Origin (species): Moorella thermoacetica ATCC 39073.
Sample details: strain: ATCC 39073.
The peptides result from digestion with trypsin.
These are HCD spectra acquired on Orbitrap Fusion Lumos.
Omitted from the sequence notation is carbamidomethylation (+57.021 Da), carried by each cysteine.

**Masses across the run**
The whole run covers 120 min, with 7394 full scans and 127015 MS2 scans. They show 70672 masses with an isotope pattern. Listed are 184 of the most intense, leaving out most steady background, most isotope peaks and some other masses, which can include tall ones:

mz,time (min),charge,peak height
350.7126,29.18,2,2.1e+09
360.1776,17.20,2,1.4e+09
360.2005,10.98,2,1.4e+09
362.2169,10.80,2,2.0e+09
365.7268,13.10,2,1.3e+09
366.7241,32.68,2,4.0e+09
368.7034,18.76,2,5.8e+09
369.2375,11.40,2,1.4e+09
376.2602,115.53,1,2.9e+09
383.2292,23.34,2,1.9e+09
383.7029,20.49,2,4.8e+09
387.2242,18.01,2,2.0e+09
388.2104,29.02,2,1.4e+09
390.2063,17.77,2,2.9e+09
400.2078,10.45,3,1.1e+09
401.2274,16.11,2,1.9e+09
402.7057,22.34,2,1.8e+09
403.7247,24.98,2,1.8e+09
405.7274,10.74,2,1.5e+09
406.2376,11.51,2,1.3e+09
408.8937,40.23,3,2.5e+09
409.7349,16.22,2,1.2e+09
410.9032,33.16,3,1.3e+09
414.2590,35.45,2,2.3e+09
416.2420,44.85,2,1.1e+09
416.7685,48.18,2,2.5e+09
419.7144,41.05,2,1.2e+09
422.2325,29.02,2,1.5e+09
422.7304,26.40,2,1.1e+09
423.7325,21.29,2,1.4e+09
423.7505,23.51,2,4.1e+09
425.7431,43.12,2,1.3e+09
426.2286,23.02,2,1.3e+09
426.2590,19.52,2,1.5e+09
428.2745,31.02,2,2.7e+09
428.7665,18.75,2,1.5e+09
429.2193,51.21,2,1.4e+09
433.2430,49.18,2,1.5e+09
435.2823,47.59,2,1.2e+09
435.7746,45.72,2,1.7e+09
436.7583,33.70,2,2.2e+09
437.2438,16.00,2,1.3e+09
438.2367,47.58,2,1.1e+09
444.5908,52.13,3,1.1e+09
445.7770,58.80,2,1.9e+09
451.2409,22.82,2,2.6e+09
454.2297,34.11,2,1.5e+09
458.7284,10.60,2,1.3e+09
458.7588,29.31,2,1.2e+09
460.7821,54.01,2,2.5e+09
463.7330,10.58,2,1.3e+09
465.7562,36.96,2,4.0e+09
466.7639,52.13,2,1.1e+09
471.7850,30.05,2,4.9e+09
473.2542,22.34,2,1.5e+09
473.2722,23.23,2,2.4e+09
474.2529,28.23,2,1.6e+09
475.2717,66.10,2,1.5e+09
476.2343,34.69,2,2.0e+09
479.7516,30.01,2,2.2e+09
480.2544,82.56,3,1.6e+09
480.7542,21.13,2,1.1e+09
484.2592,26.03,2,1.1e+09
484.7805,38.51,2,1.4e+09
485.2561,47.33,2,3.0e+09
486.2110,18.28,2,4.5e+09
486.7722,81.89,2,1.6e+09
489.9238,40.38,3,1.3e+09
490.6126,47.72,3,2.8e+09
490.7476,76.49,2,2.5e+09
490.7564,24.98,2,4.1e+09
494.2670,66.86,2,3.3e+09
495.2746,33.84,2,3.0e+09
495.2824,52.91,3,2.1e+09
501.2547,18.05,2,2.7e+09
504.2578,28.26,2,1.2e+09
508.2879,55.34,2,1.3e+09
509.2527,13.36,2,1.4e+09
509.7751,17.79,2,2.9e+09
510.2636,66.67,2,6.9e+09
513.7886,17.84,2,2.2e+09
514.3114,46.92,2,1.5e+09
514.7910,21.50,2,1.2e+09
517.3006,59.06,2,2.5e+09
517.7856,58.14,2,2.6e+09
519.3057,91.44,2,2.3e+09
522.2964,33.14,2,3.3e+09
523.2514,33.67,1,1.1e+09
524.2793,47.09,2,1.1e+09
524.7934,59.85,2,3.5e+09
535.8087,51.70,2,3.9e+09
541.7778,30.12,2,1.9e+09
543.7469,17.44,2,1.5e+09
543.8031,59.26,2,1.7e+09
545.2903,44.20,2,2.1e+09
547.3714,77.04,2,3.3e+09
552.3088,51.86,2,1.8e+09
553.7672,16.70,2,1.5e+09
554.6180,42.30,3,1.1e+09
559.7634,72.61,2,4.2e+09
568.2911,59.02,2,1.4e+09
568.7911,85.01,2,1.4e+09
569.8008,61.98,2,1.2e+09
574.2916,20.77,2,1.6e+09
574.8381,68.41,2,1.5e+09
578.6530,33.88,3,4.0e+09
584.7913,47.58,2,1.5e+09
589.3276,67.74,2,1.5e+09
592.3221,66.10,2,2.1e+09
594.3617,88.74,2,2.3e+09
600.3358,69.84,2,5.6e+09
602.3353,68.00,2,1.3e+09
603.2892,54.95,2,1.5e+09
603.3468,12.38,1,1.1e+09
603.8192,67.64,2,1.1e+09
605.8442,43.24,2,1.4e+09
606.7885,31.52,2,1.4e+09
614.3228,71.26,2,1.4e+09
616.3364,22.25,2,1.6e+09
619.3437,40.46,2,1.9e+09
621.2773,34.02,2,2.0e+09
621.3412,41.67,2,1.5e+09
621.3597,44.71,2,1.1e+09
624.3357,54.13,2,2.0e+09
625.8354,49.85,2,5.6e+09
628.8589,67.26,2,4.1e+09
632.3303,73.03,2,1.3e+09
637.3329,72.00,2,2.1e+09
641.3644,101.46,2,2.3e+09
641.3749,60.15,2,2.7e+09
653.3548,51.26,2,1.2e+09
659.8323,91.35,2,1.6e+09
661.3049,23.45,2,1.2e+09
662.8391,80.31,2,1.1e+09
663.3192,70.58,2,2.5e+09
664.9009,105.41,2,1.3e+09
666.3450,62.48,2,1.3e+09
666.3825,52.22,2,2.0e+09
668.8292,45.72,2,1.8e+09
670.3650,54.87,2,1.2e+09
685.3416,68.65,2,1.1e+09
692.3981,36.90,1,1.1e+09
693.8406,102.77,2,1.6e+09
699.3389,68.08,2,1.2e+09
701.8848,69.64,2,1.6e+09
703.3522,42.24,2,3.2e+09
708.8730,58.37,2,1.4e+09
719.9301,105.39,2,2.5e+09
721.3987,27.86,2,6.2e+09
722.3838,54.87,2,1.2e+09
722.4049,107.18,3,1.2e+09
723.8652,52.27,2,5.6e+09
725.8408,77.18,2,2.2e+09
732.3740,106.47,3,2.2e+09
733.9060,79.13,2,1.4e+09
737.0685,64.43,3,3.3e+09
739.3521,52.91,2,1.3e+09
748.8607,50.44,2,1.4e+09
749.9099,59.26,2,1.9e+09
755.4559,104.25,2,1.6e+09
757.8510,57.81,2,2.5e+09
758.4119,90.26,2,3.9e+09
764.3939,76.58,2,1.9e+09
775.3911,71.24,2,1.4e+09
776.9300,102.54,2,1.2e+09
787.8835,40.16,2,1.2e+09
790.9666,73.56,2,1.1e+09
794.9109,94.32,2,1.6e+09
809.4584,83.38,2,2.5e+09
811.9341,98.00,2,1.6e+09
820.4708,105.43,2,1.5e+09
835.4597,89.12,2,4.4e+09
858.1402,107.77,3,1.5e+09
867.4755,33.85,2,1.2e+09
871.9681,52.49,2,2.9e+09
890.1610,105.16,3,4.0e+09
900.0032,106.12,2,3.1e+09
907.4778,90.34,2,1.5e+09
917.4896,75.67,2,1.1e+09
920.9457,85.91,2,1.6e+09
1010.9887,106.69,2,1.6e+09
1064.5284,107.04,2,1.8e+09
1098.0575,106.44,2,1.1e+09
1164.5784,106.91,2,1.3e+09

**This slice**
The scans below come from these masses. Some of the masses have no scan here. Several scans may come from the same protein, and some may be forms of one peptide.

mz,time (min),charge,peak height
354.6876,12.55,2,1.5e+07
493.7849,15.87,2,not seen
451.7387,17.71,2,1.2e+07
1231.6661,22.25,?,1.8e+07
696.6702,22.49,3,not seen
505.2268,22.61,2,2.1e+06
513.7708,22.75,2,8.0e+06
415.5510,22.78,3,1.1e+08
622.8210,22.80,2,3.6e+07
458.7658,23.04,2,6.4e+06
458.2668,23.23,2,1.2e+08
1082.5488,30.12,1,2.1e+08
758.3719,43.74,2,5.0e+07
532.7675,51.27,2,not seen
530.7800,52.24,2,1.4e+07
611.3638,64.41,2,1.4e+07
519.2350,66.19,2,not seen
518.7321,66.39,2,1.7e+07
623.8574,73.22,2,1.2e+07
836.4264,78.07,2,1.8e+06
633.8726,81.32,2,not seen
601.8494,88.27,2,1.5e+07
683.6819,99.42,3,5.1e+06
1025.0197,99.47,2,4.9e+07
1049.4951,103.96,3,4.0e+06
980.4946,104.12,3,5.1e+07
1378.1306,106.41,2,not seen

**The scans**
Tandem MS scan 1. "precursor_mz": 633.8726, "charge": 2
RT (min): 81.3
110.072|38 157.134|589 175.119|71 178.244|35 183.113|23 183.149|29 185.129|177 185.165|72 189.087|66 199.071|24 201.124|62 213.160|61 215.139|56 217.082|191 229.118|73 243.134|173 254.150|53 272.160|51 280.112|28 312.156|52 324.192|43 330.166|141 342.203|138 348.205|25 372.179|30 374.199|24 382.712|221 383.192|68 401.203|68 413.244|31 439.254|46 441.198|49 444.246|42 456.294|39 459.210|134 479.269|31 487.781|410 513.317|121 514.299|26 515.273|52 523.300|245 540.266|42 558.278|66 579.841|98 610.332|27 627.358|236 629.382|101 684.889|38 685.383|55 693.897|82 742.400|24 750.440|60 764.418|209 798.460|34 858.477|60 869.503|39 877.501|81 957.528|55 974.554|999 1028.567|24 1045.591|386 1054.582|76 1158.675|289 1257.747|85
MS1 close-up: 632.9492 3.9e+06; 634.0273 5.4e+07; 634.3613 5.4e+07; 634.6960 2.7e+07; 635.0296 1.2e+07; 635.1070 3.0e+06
Fragment matches: [(175.119, "y1"), (515.273, "y4"), (685.383, "y6"), (798.460, "y7"), (869.503, "y8"), (1054.582, "y10"), (213.160, "b2"), (185.165, "a2")]
Best candidate: IVGQALGIPWGR (prob. 90%)
Probable co-eluting peptide: AISELEVLAPLHNGPALR, 3+, precursor 634.03. Ions: b2 185.129, b3 272.160, b4 401.203, y4 456.294, y5 513.317, y6 627.358, b7 742.400, y7 764.418, y8 877.501, y9 974.554, y10 1045.591, y11 1158.675, y12 1257.747

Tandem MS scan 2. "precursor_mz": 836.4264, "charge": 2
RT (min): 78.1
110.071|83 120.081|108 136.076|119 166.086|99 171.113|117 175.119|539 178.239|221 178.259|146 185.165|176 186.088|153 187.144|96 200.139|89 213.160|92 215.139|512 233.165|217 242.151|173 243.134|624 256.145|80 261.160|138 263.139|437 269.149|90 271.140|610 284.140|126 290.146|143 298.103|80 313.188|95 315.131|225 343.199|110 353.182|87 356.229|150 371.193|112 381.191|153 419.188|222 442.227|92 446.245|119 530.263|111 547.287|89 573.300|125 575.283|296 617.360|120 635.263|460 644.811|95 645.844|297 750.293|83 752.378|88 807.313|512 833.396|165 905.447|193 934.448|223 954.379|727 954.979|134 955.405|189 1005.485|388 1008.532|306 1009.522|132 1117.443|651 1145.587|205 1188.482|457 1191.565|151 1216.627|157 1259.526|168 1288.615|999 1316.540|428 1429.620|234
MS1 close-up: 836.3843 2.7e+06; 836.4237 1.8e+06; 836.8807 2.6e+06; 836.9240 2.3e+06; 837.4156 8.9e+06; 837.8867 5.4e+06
Fragment matches: [(175.119, "y1"), (833.396, "y7"), (934.448, "y8"), (1005.485, "y9"), (1191.565, "y10"), (1288.615, "y11"), (644.811, "y11²⁺"), (271.140, "b3")]
Best candidate: VGNLPWATSEEELAR (prob. 90%)

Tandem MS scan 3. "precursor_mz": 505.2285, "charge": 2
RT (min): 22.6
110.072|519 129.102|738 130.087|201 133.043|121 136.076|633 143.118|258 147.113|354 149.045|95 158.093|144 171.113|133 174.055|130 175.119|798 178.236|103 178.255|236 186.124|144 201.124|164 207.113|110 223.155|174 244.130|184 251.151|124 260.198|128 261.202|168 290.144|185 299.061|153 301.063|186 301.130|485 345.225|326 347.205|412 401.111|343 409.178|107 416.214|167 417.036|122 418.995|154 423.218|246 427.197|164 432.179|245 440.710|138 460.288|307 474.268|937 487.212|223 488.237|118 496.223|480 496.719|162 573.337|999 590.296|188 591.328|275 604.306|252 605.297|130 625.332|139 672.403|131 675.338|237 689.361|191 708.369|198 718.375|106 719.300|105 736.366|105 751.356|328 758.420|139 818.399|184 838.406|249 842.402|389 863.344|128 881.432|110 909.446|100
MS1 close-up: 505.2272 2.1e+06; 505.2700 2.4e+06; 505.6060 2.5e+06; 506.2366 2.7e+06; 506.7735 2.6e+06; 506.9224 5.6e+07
Fragment matches: [(175.119, "y1"), (347.205, "y3"), (460.288, "y4"), (591.328, "y5"), (751.356, "y6"), (440.710, "y7²⁺"), (158.093, "y1-NH3"), (401.111, "b3-H2O"), (496.223, "p-H2O²⁺"), (496.719, "p-NH3²⁺"), (133.043, "Imm-C(cam)")]
Best candidate: EECMIATR (prob. 99%)
Probable co-eluting peptide: TKGEPGTGNVVEAVR, 3+, precursor 505.27. Ions: y3 345.225, b4 416.214, y4 474.268, y5 573.337, y6 672.403, b9 842.402

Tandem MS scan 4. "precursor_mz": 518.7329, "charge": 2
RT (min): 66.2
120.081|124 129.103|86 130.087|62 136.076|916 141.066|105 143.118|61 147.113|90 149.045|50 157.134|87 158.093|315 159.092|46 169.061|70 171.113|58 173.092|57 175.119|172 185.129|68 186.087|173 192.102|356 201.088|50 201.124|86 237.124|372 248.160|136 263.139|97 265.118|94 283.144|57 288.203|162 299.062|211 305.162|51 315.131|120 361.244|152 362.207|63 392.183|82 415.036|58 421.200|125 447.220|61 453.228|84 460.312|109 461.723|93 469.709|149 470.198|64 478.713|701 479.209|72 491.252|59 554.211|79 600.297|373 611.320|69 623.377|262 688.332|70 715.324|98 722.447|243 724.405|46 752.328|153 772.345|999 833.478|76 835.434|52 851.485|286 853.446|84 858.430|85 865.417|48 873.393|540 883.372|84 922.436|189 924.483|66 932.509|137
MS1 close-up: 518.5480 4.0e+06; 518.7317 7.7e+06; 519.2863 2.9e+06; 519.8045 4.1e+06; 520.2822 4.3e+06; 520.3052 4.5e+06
Fragment matches: [(175.119, "y1"), (453.228, "y3"), (600.297, "y4"), (715.324, "y5"), (772.345, "y6"), (873.393, "y7"), (265.118, "b2"), (158.093, "y1-NH3"), (305.162, "y2-NH3"), (237.124, "a2"), (120.081, "Imm-F"), (136.076, "Imm-Y")]
Best candidate: YTGDFMFR (prob. 99%)

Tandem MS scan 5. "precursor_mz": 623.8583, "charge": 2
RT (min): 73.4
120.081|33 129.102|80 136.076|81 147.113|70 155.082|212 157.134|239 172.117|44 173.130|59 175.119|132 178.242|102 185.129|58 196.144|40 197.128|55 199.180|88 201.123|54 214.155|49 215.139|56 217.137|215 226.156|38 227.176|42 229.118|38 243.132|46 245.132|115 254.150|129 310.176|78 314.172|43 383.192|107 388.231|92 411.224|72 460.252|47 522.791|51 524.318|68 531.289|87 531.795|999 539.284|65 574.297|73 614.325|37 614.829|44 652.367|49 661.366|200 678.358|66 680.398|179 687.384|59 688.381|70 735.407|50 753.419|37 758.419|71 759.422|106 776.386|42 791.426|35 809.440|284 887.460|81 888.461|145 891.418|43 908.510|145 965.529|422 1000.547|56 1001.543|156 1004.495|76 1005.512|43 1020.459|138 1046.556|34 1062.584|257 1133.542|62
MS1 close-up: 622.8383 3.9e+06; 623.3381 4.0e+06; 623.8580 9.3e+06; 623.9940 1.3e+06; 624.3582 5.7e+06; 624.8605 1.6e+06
Fragment matches: [(147.113, "y1"), (310.176, "y2"), (411.224, "y3"), (680.398, "y6"), (809.440, "y7"), (908.510, "y8"), (965.529, "y9"), (1062.584, "y10"), (531.795, "y10²⁺"), (185.129, "b2"), (129.102, "y1-H2O"), (791.426, "y7-H2O"), (522.791, "y10-H2O²⁺"), (157.134, "a2"), (155.082, "int PG"), (197.128, "int LT-H2O"), (201.123, "int VE-CO"), (215.139, "int LT"), (229.118, "int VE"), (254.150, "int PGV"), (383.192, "int PGVE"), (539.284, "int PGVEGV"), (136.076, "Imm-Y")]
Best candidate: ALPGVEGVLTYK (prob. 99%)

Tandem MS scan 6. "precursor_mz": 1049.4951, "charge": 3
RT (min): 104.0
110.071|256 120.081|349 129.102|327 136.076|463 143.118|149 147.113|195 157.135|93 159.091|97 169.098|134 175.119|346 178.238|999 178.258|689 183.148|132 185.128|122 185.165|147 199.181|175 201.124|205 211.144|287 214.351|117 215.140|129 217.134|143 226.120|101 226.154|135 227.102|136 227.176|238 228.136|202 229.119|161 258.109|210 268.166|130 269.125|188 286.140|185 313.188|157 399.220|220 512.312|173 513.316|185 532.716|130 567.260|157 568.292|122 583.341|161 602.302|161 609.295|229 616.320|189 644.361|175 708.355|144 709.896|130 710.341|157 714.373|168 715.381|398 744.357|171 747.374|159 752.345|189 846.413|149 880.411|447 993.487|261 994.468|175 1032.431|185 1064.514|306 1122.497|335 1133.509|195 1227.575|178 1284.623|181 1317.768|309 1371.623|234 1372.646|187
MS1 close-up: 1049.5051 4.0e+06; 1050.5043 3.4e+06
Fragment matches: [(147.113, "y1"), (609.295, "y5"), (708.355, "y6"), (880.411, "y8"), (993.487, "y9"), (1064.514, "y10"), (1227.575, "y11"), (1284.623, "y12"), (1371.623, "y13"), (258.109, "b3"), (1122.497, "b10"), (752.345, "b14²⁺"), (129.102, "y1-H2O"), (226.120, "int GAP"), (269.125, "int PGN"), (286.140, "int IGD"), (110.071, "Imm-H"), (120.081, "Imm-F"), (136.076, "Imm-Y")]
Best candidate: EGAPLIHEDCPGNILSASGYAIGDVDEAFK via the M+1 peak (prob. 65%) / EGAPLIHEDCPGN(deam)ILSASGYAIGDVDEAFK (prob. 20%)

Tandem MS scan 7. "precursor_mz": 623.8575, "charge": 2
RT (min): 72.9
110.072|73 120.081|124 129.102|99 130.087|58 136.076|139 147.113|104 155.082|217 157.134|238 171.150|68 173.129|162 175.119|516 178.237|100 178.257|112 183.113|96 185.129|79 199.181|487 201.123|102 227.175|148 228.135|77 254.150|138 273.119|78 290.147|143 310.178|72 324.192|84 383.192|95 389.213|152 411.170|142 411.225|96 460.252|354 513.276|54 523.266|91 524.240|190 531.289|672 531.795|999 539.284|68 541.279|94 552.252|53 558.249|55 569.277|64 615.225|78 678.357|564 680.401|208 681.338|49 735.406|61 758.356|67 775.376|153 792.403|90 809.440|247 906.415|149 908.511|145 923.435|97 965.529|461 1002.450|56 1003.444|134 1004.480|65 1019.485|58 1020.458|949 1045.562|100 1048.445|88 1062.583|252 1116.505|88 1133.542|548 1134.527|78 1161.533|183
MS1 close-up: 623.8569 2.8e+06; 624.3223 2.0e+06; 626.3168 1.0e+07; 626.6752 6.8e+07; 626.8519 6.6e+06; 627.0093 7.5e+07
Same precursor as scan 5. The peaks in common include scan 5's y2, y3, y6, y7, y8, y9, y10 and y10²⁺.
Fragment matches: [(147.113, "y1"), (310.178, "y2"), (411.225, "y3"), (680.401, "y6"), (809.440, "y7"), (908.511, "y8"), (965.529, "y9"), (1062.583, "y10"), (531.795, "y10²⁺"), (185.129, "b2"), (129.102, "y1-H2O"), (130.087, "y1-NH3"), (1045.562, "y10-NH3"), (157.134, "a2"), (254.150, "int PGV"), (383.192, "int PGVE"), (539.284, "int PGVEGV"), (136.076, "Imm-Y")]
Best candidate: ALPGVEGVLTYK (prob. 99%)

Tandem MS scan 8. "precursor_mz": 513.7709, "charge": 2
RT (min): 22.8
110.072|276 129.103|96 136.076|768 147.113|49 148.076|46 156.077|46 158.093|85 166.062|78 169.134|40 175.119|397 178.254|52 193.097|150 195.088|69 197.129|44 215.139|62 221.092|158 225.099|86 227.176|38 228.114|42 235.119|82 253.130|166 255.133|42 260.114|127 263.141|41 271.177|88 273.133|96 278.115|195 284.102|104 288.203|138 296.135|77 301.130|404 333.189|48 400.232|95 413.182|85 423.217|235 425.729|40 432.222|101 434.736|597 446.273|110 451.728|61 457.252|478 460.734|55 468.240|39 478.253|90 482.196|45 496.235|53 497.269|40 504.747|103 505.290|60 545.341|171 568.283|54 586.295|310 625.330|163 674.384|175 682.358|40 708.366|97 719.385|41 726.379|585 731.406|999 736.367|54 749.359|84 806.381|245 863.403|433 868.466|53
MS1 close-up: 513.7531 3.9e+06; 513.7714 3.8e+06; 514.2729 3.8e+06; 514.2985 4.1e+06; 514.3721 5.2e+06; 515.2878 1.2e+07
Fragment matches: [(175.119, "y1"), (333.189, "y3"), (446.273, "y4"), (545.341, "y5"), (674.384, "y6"), (731.406, "y7"), (868.466, "y8"), (434.736, "y8²⁺"), (478.253, "y9²⁺"), (296.135, "b3"), (482.196, "b5"), (158.093, "y1-NH3"), (425.729, "y8-H2O²⁺"), (110.072, "Imm-H")]
Best candidate: ASHGEVLSAR (prob. 99%)

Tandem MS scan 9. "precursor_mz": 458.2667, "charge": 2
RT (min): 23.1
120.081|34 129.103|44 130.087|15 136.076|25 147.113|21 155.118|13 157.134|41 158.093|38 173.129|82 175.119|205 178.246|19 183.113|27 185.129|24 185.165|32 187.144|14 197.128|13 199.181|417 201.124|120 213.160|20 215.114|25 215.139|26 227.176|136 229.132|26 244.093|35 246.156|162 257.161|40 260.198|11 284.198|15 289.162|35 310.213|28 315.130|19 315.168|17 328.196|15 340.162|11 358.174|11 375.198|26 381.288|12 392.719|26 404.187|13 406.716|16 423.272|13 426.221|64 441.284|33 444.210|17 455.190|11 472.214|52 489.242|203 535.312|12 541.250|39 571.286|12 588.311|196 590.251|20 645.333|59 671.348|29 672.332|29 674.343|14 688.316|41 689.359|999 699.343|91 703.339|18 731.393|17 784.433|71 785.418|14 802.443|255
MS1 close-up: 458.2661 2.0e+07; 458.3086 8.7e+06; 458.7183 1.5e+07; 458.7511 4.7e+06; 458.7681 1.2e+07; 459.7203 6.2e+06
Fragment matches: [(175.119, "y1"), (246.156, "y2"), (375.198, "y3"), (489.242, "y4"), (588.311, "y5"), (689.359, "y6"), (802.443, "y7"), (227.176, "b2"), (158.093, "y1-NH3"), (229.132, "y2-NH3"), (358.174, "y3-NH3"), (472.214, "y4-NH3"), (571.286, "y5-NH3"), (671.348, "y6-H2O"), (672.332, "y6-NH3"), (784.433, "y7-H2O"), (785.418, "y7-NH3"), (392.719, "y7-H2O²⁺"), (310.213, "b3-H2O"), (199.181, "a2"), (173.129, "int TV-CO"), (183.113, "int TV-H2O"), (187.144, "int LT-CO"), (197.128, "int LT-H2O"), (201.124, "int TV"), (215.139, "int LT"), (244.093, "int NE"), (315.130, "int NEA"), (315.168, "int TVN"), (444.210, "int TVNE")]
Best candidate: ILTVNEAR (prob. 99%)

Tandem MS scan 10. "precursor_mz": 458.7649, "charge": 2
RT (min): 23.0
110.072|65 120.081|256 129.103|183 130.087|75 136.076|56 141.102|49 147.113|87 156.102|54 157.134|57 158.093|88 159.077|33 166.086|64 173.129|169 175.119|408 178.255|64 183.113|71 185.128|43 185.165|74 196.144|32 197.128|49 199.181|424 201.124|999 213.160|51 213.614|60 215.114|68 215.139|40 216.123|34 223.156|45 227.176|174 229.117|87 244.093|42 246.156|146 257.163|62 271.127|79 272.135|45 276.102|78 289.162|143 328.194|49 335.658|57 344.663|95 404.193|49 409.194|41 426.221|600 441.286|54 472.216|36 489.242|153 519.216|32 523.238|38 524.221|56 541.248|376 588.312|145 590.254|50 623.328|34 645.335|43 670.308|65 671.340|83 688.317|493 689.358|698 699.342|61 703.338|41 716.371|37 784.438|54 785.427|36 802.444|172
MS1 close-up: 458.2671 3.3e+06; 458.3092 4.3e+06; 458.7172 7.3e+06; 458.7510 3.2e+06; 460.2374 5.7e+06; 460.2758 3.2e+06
Fragment matches: [(175.119, "y1"), (246.156, "y2"), (489.242, "y4"), (588.312, "y5"), (689.358, "y6"), (802.444, "y7"), (227.176, "b2"), (158.093, "y1-NH3"), (472.216, "y4-NH3"), (784.438, "y7-H2O"), (199.181, "a2")]
Best candidate: ILTVNEAR via the M+1 peak (prob. 90%)

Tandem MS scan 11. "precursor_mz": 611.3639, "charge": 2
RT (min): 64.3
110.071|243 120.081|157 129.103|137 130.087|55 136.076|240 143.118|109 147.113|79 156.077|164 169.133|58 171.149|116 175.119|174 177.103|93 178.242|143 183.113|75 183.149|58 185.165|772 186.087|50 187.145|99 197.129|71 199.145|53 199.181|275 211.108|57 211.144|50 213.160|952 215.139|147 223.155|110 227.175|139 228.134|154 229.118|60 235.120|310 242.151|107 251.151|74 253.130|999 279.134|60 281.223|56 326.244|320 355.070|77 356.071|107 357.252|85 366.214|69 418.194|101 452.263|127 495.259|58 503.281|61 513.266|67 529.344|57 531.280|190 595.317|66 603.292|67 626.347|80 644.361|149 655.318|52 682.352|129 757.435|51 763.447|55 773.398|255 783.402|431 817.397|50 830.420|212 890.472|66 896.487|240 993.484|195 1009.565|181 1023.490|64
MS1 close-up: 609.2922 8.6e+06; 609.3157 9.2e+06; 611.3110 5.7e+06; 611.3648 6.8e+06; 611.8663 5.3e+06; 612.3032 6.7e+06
Fragment matches: [(156.077, "y1"), (253.130, "y2"), (366.214, "y3"), (595.317, "y5"), (682.352, "y6"), (783.402, "y7"), (896.487, "y8"), (1009.565, "y9"), (213.160, "b2"), (326.244, "b3"), (235.120, "y2-H2O"), (185.165, "a2"), (183.149, "int IP-CO"), (187.145, "int IT-CO"), (197.129, "int IT-H2O"), (199.181, "int II-CO"), (211.144, "int IP"), (215.139, "int IT"), (227.175, "int II"), (242.151, "int QI"), (418.194, "int TSTQ"), (110.071, "Imm-H")]
Best candidate: IVIITSTQIPH (prob. 99%)

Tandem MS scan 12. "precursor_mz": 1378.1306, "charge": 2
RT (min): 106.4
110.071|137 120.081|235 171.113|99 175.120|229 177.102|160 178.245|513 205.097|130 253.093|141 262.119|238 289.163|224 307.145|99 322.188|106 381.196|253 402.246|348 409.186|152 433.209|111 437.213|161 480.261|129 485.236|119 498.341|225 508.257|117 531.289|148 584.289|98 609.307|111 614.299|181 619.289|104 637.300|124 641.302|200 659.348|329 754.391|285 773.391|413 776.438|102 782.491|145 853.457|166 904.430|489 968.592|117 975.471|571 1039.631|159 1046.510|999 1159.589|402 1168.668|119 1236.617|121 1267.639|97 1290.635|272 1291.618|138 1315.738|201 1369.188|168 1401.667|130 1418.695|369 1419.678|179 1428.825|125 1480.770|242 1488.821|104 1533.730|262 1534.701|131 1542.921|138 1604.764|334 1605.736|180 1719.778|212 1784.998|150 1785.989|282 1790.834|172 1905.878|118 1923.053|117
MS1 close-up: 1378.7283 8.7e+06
Fragment matches: [(175.120, "y1"), (289.163, "y3"), (402.246, "y4"), (531.289, "y5"), (659.348, "y7"), (773.391, "y8"), (904.430, "y9"), (975.471, "y10"), (1046.510, "y11"), (1159.589, "y12"), (1290.635, "y13"), (1418.695, "y14"), (1533.730, "y15"), (1604.764, "y16"), (1719.778, "y17"), (1790.834, "y18"), (205.097, "b2"), (262.119, "b3"), (409.186, "b4"), (508.257, "b5"), (637.300, "b6"), (1401.667, "y14-NH3"), (619.289, "b6-H2O"), (177.102, "a2"), (381.196, "a4"), (480.261, "a5"), (609.307, "a6"), (171.113, "int LG"), (433.209, "int GFVE"), (120.081, "Imm-F")]
Best candidate: GFGFVEVNDADADQMIAAMNGAELGGR (prob. 99%)

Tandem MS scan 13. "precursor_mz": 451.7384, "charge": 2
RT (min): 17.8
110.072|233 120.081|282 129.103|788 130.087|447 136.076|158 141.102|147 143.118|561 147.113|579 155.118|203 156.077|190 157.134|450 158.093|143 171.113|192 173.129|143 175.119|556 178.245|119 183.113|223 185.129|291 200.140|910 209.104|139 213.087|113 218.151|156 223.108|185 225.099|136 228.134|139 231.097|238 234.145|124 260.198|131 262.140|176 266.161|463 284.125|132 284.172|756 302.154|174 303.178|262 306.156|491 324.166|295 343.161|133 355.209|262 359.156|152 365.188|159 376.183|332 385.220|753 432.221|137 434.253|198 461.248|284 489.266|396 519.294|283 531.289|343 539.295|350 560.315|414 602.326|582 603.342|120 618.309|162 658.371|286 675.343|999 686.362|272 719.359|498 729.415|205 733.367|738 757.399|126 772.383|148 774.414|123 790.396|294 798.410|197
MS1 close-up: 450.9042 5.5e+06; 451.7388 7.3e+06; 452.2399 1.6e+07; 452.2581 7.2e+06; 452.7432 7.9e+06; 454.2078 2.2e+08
Fragment matches: [(175.119, "y1"), (461.248, "y4"), (560.315, "y5"), (675.343, "y6"), (228.134, "b2"), (343.161, "b3"), (158.093, "y1-NH3"), (200.140, "a2")]
Best candidate: NIDVSQAR (prob. 99%)
Probable co-eluting peptide: AVMAVEQR, 2+, precursor 452.24. Ions: b2 171.113, b3 302.154, y2 303.178, y3 432.221, y4 531.289, y5 602.326, y6 733.367

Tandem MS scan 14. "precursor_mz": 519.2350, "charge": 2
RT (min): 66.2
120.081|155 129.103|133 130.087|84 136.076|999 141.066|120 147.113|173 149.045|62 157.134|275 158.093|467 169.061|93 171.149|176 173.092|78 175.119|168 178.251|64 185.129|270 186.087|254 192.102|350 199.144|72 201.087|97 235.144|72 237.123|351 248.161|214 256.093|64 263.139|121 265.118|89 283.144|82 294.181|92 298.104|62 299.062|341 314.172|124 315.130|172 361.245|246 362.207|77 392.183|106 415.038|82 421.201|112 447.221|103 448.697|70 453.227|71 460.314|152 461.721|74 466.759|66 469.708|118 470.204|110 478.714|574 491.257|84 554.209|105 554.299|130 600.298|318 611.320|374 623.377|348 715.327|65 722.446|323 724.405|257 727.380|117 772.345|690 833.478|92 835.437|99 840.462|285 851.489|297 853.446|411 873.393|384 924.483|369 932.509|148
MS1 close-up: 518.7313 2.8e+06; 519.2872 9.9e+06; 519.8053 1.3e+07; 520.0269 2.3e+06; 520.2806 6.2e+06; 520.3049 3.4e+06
Fragment matches: [(175.119, "y1"), (453.227, "y3"), (600.298, "y4"), (715.327, "y5"), (772.345, "y6"), (873.393, "y7"), (265.118, "b2"), (158.093, "y1-NH3"), (237.123, "a2"), (120.081, "Imm-F"), (136.076, "Imm-Y")]
Best candidate: YTGDFMFR via the M+1 peak (prob. 99%)

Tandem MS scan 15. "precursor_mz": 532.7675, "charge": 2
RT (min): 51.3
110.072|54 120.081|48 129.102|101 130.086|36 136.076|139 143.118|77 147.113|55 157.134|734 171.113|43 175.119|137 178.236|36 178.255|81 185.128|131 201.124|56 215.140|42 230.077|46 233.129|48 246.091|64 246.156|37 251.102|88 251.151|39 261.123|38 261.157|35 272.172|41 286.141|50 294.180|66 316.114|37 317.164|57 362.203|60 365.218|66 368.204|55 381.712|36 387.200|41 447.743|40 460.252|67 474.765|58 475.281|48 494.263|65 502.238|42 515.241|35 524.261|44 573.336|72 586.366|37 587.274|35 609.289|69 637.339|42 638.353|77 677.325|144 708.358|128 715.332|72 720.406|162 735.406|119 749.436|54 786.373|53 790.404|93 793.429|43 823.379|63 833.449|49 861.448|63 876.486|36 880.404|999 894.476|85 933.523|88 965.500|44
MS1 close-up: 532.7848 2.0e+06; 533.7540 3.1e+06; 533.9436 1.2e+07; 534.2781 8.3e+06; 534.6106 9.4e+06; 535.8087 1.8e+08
Fragment matches: [(147.113, "y1"), (294.180, "y2"), (365.218, "y3"), (494.263, "y4"), (609.289, "y5"), (708.358, "y6"), (823.379, "y7"), (880.404, "y8"), (185.128, "b2"), (129.102, "y1-H2O"), (130.086, "y1-NH3"), (157.134, "a2"), (143.118, "int IG-CO"), (171.113, "int IG"), (286.141, "int IGD"), (316.114, "int DEA"), (120.081, "Imm-F")]
Best candidate: AIGDVDEAFK (prob. 99%)

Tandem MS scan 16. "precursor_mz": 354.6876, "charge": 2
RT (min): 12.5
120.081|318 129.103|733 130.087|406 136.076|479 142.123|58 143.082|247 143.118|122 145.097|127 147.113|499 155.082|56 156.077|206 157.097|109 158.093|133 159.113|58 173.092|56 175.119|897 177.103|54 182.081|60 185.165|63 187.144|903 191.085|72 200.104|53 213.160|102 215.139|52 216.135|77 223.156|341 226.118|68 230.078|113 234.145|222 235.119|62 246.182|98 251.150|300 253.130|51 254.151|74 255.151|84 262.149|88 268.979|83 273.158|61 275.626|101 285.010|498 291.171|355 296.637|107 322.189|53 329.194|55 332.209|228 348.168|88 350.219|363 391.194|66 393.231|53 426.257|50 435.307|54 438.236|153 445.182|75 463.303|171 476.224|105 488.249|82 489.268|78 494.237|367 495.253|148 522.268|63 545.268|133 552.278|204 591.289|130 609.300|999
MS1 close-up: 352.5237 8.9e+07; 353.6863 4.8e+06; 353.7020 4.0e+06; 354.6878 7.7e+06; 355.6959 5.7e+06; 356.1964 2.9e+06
Fragment matches: [(147.113, "y1"), (234.145, "y2"), (291.171, "y3"), (438.236, "y4"), (495.253, "y5"), (552.278, "y6"), (609.300, "y7"), (157.097, "b2"), (130.087, "y1-NH3"), (216.135, "y2-H2O"), (273.158, "y3-H2O"), (591.289, "y7-H2O"), (296.637, "y7-NH3²⁺"), (253.130, "b4-H2O"), (129.103, "a2"), (120.081, "Imm-F")]
Best candidate: VGGGFGSK (prob. 99%)

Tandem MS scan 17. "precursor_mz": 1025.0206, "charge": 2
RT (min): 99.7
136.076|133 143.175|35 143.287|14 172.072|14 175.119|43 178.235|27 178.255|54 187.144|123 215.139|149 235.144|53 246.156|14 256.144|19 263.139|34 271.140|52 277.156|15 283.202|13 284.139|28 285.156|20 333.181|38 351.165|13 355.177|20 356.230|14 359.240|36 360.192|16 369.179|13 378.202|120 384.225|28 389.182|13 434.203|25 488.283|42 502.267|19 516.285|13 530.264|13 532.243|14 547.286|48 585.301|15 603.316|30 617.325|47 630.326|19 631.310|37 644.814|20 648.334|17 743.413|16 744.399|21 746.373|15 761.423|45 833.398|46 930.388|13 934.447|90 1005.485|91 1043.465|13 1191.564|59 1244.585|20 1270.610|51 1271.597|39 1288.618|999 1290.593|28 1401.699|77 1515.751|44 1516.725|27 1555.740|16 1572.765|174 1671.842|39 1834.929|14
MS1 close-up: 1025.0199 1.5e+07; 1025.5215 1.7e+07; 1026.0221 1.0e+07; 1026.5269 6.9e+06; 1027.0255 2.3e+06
Relative to scan 2, the neutral mass is about 377.19 Da heavier. Shared peaks include scan 2's y1, y7, y8, y9, y10, y11 and y11²⁺. Shifted by that mass: scan 2's b3 to 648.334 (b6 here).
Fragment matches: [(175.119, "y1"), (246.156, "y2"), (359.240, "y3"), (488.283, "y4"), (617.325, "y5"), (746.373, "y6"), (833.398, "y7"), (934.447, "y8"), (1005.485, "y9"), (1191.564, "y10"), (1288.618, "y11"), (644.814, "y11²⁺"), (1401.699, "y12"), (1515.751, "y13"), (1572.765, "y14"), (1671.842, "y15"), (215.139, "b2"), (378.202, "b3"), (648.334, "b6"), (761.423, "b7"), (1270.610, "y11-H2O"), (1271.597, "y11-NH3"), (1555.740, "y14-NH3"), (360.192, "b3-H2O"), (516.285, "b5-H2O"), (630.326, "b6-H2O"), (631.310, "b6-NH3"), (743.413, "b7-H2O"), (744.399, "b7-NH3"), (187.144, "a2"), (172.072, "int GN"), (235.144, "int YV-CO"), (256.144, "int PW-CO"), (263.139, "int YV"), (271.140, "int VGN"), (277.156, "int LY"), (284.139, "int PW"), (285.156, "int GNL"), (355.177, "int PWA"), (384.225, "int VGNL"), (434.203, "int YVGN"), (136.076, "Imm-Y")]
Best candidate: TLYVGNLPWATSEEELAR (prob. 99%)

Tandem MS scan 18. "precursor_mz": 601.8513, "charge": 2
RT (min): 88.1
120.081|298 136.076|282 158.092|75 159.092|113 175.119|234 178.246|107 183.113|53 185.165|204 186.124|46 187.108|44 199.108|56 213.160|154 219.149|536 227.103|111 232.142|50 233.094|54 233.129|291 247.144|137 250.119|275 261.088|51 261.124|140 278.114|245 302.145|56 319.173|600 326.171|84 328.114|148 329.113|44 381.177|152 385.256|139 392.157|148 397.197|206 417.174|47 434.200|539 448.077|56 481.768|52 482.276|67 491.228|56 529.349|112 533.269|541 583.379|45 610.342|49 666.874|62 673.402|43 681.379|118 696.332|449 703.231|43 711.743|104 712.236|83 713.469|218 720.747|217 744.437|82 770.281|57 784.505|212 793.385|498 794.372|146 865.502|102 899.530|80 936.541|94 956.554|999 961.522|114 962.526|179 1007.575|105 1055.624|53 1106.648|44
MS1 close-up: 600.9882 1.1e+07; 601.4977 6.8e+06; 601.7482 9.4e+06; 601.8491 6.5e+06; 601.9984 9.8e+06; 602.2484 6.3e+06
Fragment matches: [(175.119, "y1"), (529.349, "y5"), (713.469, "y7"), (784.505, "y8"), (899.530, "y9"), (956.554, "y10"), (1055.624, "y11"), (247.144, "b2"), (158.092, "y1-NH3"), (219.149, "a2"), (120.081, "Imm-F")]
Best candidate: FVGDAIAAVIAR (prob. 99%)

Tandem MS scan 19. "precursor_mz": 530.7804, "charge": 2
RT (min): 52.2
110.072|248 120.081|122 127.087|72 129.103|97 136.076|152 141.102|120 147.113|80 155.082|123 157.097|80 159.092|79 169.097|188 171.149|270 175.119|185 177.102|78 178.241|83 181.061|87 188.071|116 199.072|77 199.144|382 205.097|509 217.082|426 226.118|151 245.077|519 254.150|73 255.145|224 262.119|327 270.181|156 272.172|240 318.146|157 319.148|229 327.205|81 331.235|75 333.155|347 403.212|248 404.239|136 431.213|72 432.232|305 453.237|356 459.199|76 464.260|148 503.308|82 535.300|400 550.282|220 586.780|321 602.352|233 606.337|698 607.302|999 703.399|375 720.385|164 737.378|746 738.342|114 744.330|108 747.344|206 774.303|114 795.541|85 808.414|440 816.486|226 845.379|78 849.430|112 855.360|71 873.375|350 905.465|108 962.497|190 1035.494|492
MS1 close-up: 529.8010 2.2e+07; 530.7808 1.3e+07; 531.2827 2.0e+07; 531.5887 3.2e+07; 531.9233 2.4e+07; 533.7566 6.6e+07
Fragment matches: [(147.113, "y1"), (331.235, "y3"), (602.352, "y6"), (703.399, "y7"), (816.486, "y8"), (245.077, "b2"), (129.103, "y1-H2O"), (464.260, "y9-H2O²⁺"), (217.082, "a2")]
Best candidate: DELTAAEALK (prob. 90%)
Probable co-eluting peptide: VGTYHGEEIGFMPR, 3+, precursor 531.59. Ions: b2 157.097, y1 175.119, y2 272.172, y3 403.212, y4 550.282, y5 607.302, y6 720.385, b7 744.330, y7 849.430, b8 873.375, y9 1035.494

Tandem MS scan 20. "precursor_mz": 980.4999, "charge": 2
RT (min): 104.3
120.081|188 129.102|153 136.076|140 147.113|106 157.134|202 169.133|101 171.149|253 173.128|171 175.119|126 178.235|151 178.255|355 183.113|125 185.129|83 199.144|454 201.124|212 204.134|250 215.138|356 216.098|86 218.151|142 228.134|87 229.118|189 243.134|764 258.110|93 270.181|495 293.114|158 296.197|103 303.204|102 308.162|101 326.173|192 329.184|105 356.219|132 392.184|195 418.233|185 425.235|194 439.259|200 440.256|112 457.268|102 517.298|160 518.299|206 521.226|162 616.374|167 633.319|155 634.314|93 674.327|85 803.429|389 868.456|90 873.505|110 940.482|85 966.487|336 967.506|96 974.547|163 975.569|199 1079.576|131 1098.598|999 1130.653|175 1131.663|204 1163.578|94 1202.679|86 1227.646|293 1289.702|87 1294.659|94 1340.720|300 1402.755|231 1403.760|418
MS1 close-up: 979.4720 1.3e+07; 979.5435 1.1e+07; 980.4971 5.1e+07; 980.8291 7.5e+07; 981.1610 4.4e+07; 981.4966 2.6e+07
Fragment matches: [(175.119, "y1"), (674.327, "y6"), (1098.598, "y10"), (1227.646, "y11"), (1340.720, "y12"), (229.118, "b2"), (392.184, "b3"), (521.226, "b4"), (201.124, "a2"), (136.076, "Imm-Y")]
Best candidate: VEYEVLEPLLTPEAAMR (prob. 90%)

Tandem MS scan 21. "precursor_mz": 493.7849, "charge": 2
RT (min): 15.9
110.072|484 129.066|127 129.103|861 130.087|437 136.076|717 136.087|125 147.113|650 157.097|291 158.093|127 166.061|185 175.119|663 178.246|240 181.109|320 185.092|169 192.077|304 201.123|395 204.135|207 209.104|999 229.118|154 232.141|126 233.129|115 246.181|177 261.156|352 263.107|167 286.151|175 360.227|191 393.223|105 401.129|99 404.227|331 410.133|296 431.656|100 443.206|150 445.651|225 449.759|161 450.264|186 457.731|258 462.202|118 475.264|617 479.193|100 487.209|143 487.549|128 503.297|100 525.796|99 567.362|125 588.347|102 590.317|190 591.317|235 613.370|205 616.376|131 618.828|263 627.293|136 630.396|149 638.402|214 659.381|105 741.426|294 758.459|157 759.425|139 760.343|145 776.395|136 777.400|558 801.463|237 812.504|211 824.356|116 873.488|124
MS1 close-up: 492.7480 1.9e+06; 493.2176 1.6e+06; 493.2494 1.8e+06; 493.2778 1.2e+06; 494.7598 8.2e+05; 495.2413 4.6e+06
Fragment matches: [(147.113, "y1"), (246.181, "y2"), (567.362, "y5"), (638.402, "y6"), (801.463, "y7"), (449.759, "y8²⁺"), (185.092, "b2"), (627.293, "b6"), (129.103, "y1-H2O"), (130.087, "y1-NH3"), (157.097, "a2"), (393.223, "int AHAI"), (443.206, "int YAHA"), (110.072, "Imm-H"), (136.076, "Imm-Y"), (450.264, "y8²⁺ isotope")]
Best candidate: SPYAHAIVK via the M+1 peak (prob. 90%)

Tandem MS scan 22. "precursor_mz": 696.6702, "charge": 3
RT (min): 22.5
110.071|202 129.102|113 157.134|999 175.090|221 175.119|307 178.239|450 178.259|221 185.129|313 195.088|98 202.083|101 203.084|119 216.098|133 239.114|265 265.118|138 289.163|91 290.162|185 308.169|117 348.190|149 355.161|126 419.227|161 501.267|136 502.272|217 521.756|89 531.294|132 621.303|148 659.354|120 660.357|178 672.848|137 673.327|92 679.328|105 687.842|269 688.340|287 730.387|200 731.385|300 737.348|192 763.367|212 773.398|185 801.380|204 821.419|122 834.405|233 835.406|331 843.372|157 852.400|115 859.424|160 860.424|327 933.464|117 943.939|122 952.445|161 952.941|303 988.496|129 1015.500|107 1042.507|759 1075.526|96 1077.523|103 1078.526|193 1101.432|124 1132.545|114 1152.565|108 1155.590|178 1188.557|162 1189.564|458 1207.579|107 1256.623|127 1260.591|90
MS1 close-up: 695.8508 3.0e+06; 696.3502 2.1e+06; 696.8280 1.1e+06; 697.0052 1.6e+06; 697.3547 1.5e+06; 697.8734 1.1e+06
Fragment matches: [(348.190, "y4"), (419.227, "y5"), (621.303, "y7"), (821.419, "y9"), (1015.500, "y11"), (1152.565, "y12"), (737.348, "y15²⁺"), (801.380, "y17²⁺"), (952.445, "y20²⁺"), (185.129, "b2"), (835.406, "b17²⁺"), (129.102, "y1-H2O"), (943.939, "y20-NH3²⁺"), (157.134, "a2"), (202.083, "int GGS"), (110.071, "Imm-H"), (952.941, "y20²⁺ isotope")]
Best candidate: AISNTGAYASHGHSIAMAGGSK (prob. 90%)

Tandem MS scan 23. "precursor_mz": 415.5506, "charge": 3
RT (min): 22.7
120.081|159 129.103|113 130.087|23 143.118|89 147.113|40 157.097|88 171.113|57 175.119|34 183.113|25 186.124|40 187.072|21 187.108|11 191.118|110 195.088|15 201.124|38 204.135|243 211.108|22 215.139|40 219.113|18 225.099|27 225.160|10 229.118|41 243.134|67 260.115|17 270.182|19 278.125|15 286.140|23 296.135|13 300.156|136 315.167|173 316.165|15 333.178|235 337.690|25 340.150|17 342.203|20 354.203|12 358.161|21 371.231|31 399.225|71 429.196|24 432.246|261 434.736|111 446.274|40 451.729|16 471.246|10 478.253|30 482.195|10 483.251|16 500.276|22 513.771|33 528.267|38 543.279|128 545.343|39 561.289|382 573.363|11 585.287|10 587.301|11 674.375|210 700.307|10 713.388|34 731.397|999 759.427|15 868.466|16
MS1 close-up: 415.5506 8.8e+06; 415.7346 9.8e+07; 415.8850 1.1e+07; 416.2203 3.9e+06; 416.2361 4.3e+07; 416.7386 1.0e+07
Compared with scan 8, this peptide measures about 218.10 Da heavier. The two peak together, so the shorter may have broken off the longer in the ion source. The peaks in common include that scan's y1, y4, y5, y8, y8²⁺ and y9²⁺. Shifted by that mass: that scan's b5 to 700.307 (b7 here).
Fragment matches: [(175.119, "y1"), (446.274, "y4"), (545.343, "y5"), (868.466, "y8"), (434.736, "y8²⁺"), (478.253, "y9²⁺"), (513.771, "y10²⁺"), (587.301, "y11²⁺"), (219.113, "b2"), (700.307, "b7"), (316.165, "y3-NH3"), (191.118, "a2"), (183.113, "int LS-H2O"), (187.072, "int GE"), (195.088, "int HG"), (201.124, "int LS"), (211.108, "int EV-H2O"), (225.099, "int SH"), (229.118, "int EV"), (278.125, "int ASH-H2O"), (286.140, "int GEV"), (296.135, "int ASH"), (342.203, "int EVL"), (371.231, "int VLSA"), (399.225, "int GEVL"), (120.081, "Imm-F")]
Best candidate: AFASHGEVLSAR (prob. 99%)

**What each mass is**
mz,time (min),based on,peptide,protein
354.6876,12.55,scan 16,VGGGFGSK,"Xanthine dehydrogenase, molybdenum binding subunit apoprotein (Q2RH31)"
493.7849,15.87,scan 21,SPYAHAIVK via the M+1 peak,"Xanthine dehydrogenase, molybdenum binding subunit apoprotein (Q2RH31)"
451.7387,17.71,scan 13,NIDVSQAR,"Xanthine dehydrogenase, molybdenum binding subunit apoprotein (Q2RH31)"
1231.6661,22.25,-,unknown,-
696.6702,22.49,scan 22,AISNTGAYASHGHSIAMAGGSK,"Xanthine dehydrogenase, molybdenum binding subunit apoprotein (Q2RH31)"
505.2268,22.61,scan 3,EECMIATR,"Xanthine dehydrogenase, molybdenum binding subunit apoprotein (Q2RH31)"
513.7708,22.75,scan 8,ASHGEVLSAR,RNA-binding region RNP-1 (Q2RKZ4)
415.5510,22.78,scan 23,AFASHGEVLSAR,RNA-binding region RNP-1 (Q2RKZ4)
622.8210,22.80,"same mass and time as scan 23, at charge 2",AFASHGEVLSAR,RNA-binding region RNP-1 (Q2RKZ4)
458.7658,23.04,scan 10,ILTVNEAR via the M+1 peak,RNA-binding region RNP-1 (Q2RKZ4)
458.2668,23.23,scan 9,ILTVNEAR,RNA-binding region RNP-1 (Q2RKZ4)
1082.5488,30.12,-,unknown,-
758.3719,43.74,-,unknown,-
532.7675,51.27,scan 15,AIGDVDEAFK,"Xanthine dehydrogenase, molybdenum binding subunit apoprotein (Q2RH31)"
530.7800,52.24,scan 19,DELTAAEALK,"Xanthine dehydrogenase, molybdenum binding subunit apoprotein (Q2RH31)"
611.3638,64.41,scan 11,IVIITSTQIPH,"Xanthine dehydrogenase, molybdenum binding subunit apoprotein (Q2RH31)"
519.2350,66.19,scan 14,YTGDFMFR via the M+1 peak,"Xanthine dehydrogenase, molybdenum binding subunit apoprotein (Q2RH31)"
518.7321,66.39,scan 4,YTGDFMFR,"Xanthine dehydrogenase, molybdenum binding subunit apoprotein (Q2RH31)"
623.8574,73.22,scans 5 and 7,ALPGVEGVLTYK,"Xanthine dehydrogenase, molybdenum binding subunit apoprotein (Q2RH31)"
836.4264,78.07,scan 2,VGNLPWATSEEELAR,RNA-binding region RNP-1 (Q2RKZ4)
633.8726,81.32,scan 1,IVGQALGIPWGR,"Xanthine dehydrogenase, molybdenum binding subunit apoprotein (Q2RH31)"
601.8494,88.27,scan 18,FVGDAIAAVIAR,"Xanthine dehydrogenase, molybdenum binding subunit apoprotein (Q2RH31)"
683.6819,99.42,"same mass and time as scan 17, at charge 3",TLYVGNLPWATSEEELAR,RNA-binding region RNP-1 (Q2RKZ4)
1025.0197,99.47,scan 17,TLYVGNLPWATSEEELAR,RNA-binding region RNP-1 (Q2RKZ4)
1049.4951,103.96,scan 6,EGAPLIHEDCPGNILSASGYAIGDVDEAFK via the M+1 peak (uncertain),"Xanthine dehydrogenase, molybdenum binding subunit apoprotein (Q2RH31)"
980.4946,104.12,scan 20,VEYEVLEPLLTPEAAMR,"Xanthine dehydrogenase, molybdenum binding subunit apoprotein (Q2RH31)"
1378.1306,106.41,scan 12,GFGFVEVNDADADQMIAAMNGAELGGR,RNA-binding region RNP-1 (Q2RKZ4)

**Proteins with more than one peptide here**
- Scans 1, 3, 4, 5, 6, 7, 11, 13, 14, 15, 16, 18, 19, 20, 21 and 22: 14 peptides of Xanthine dehydrogenase, molybdenum binding subunit apoprotein (Moth_1960, Q2RH31). These scans cover residues 25-32, 42-70, 105-126, 130-176, 211-221, 226-237, 245-252, 280-287 and 313-334 of its 763 residues.
- Scans 2, 8, 9, 10, 12, 17 and 23: 6 peptides of RNA-binding region RNP-1 (Moth_0565, Q2RKZ4). These scans cover residues 3-32 and 44-78 of its 81 residues.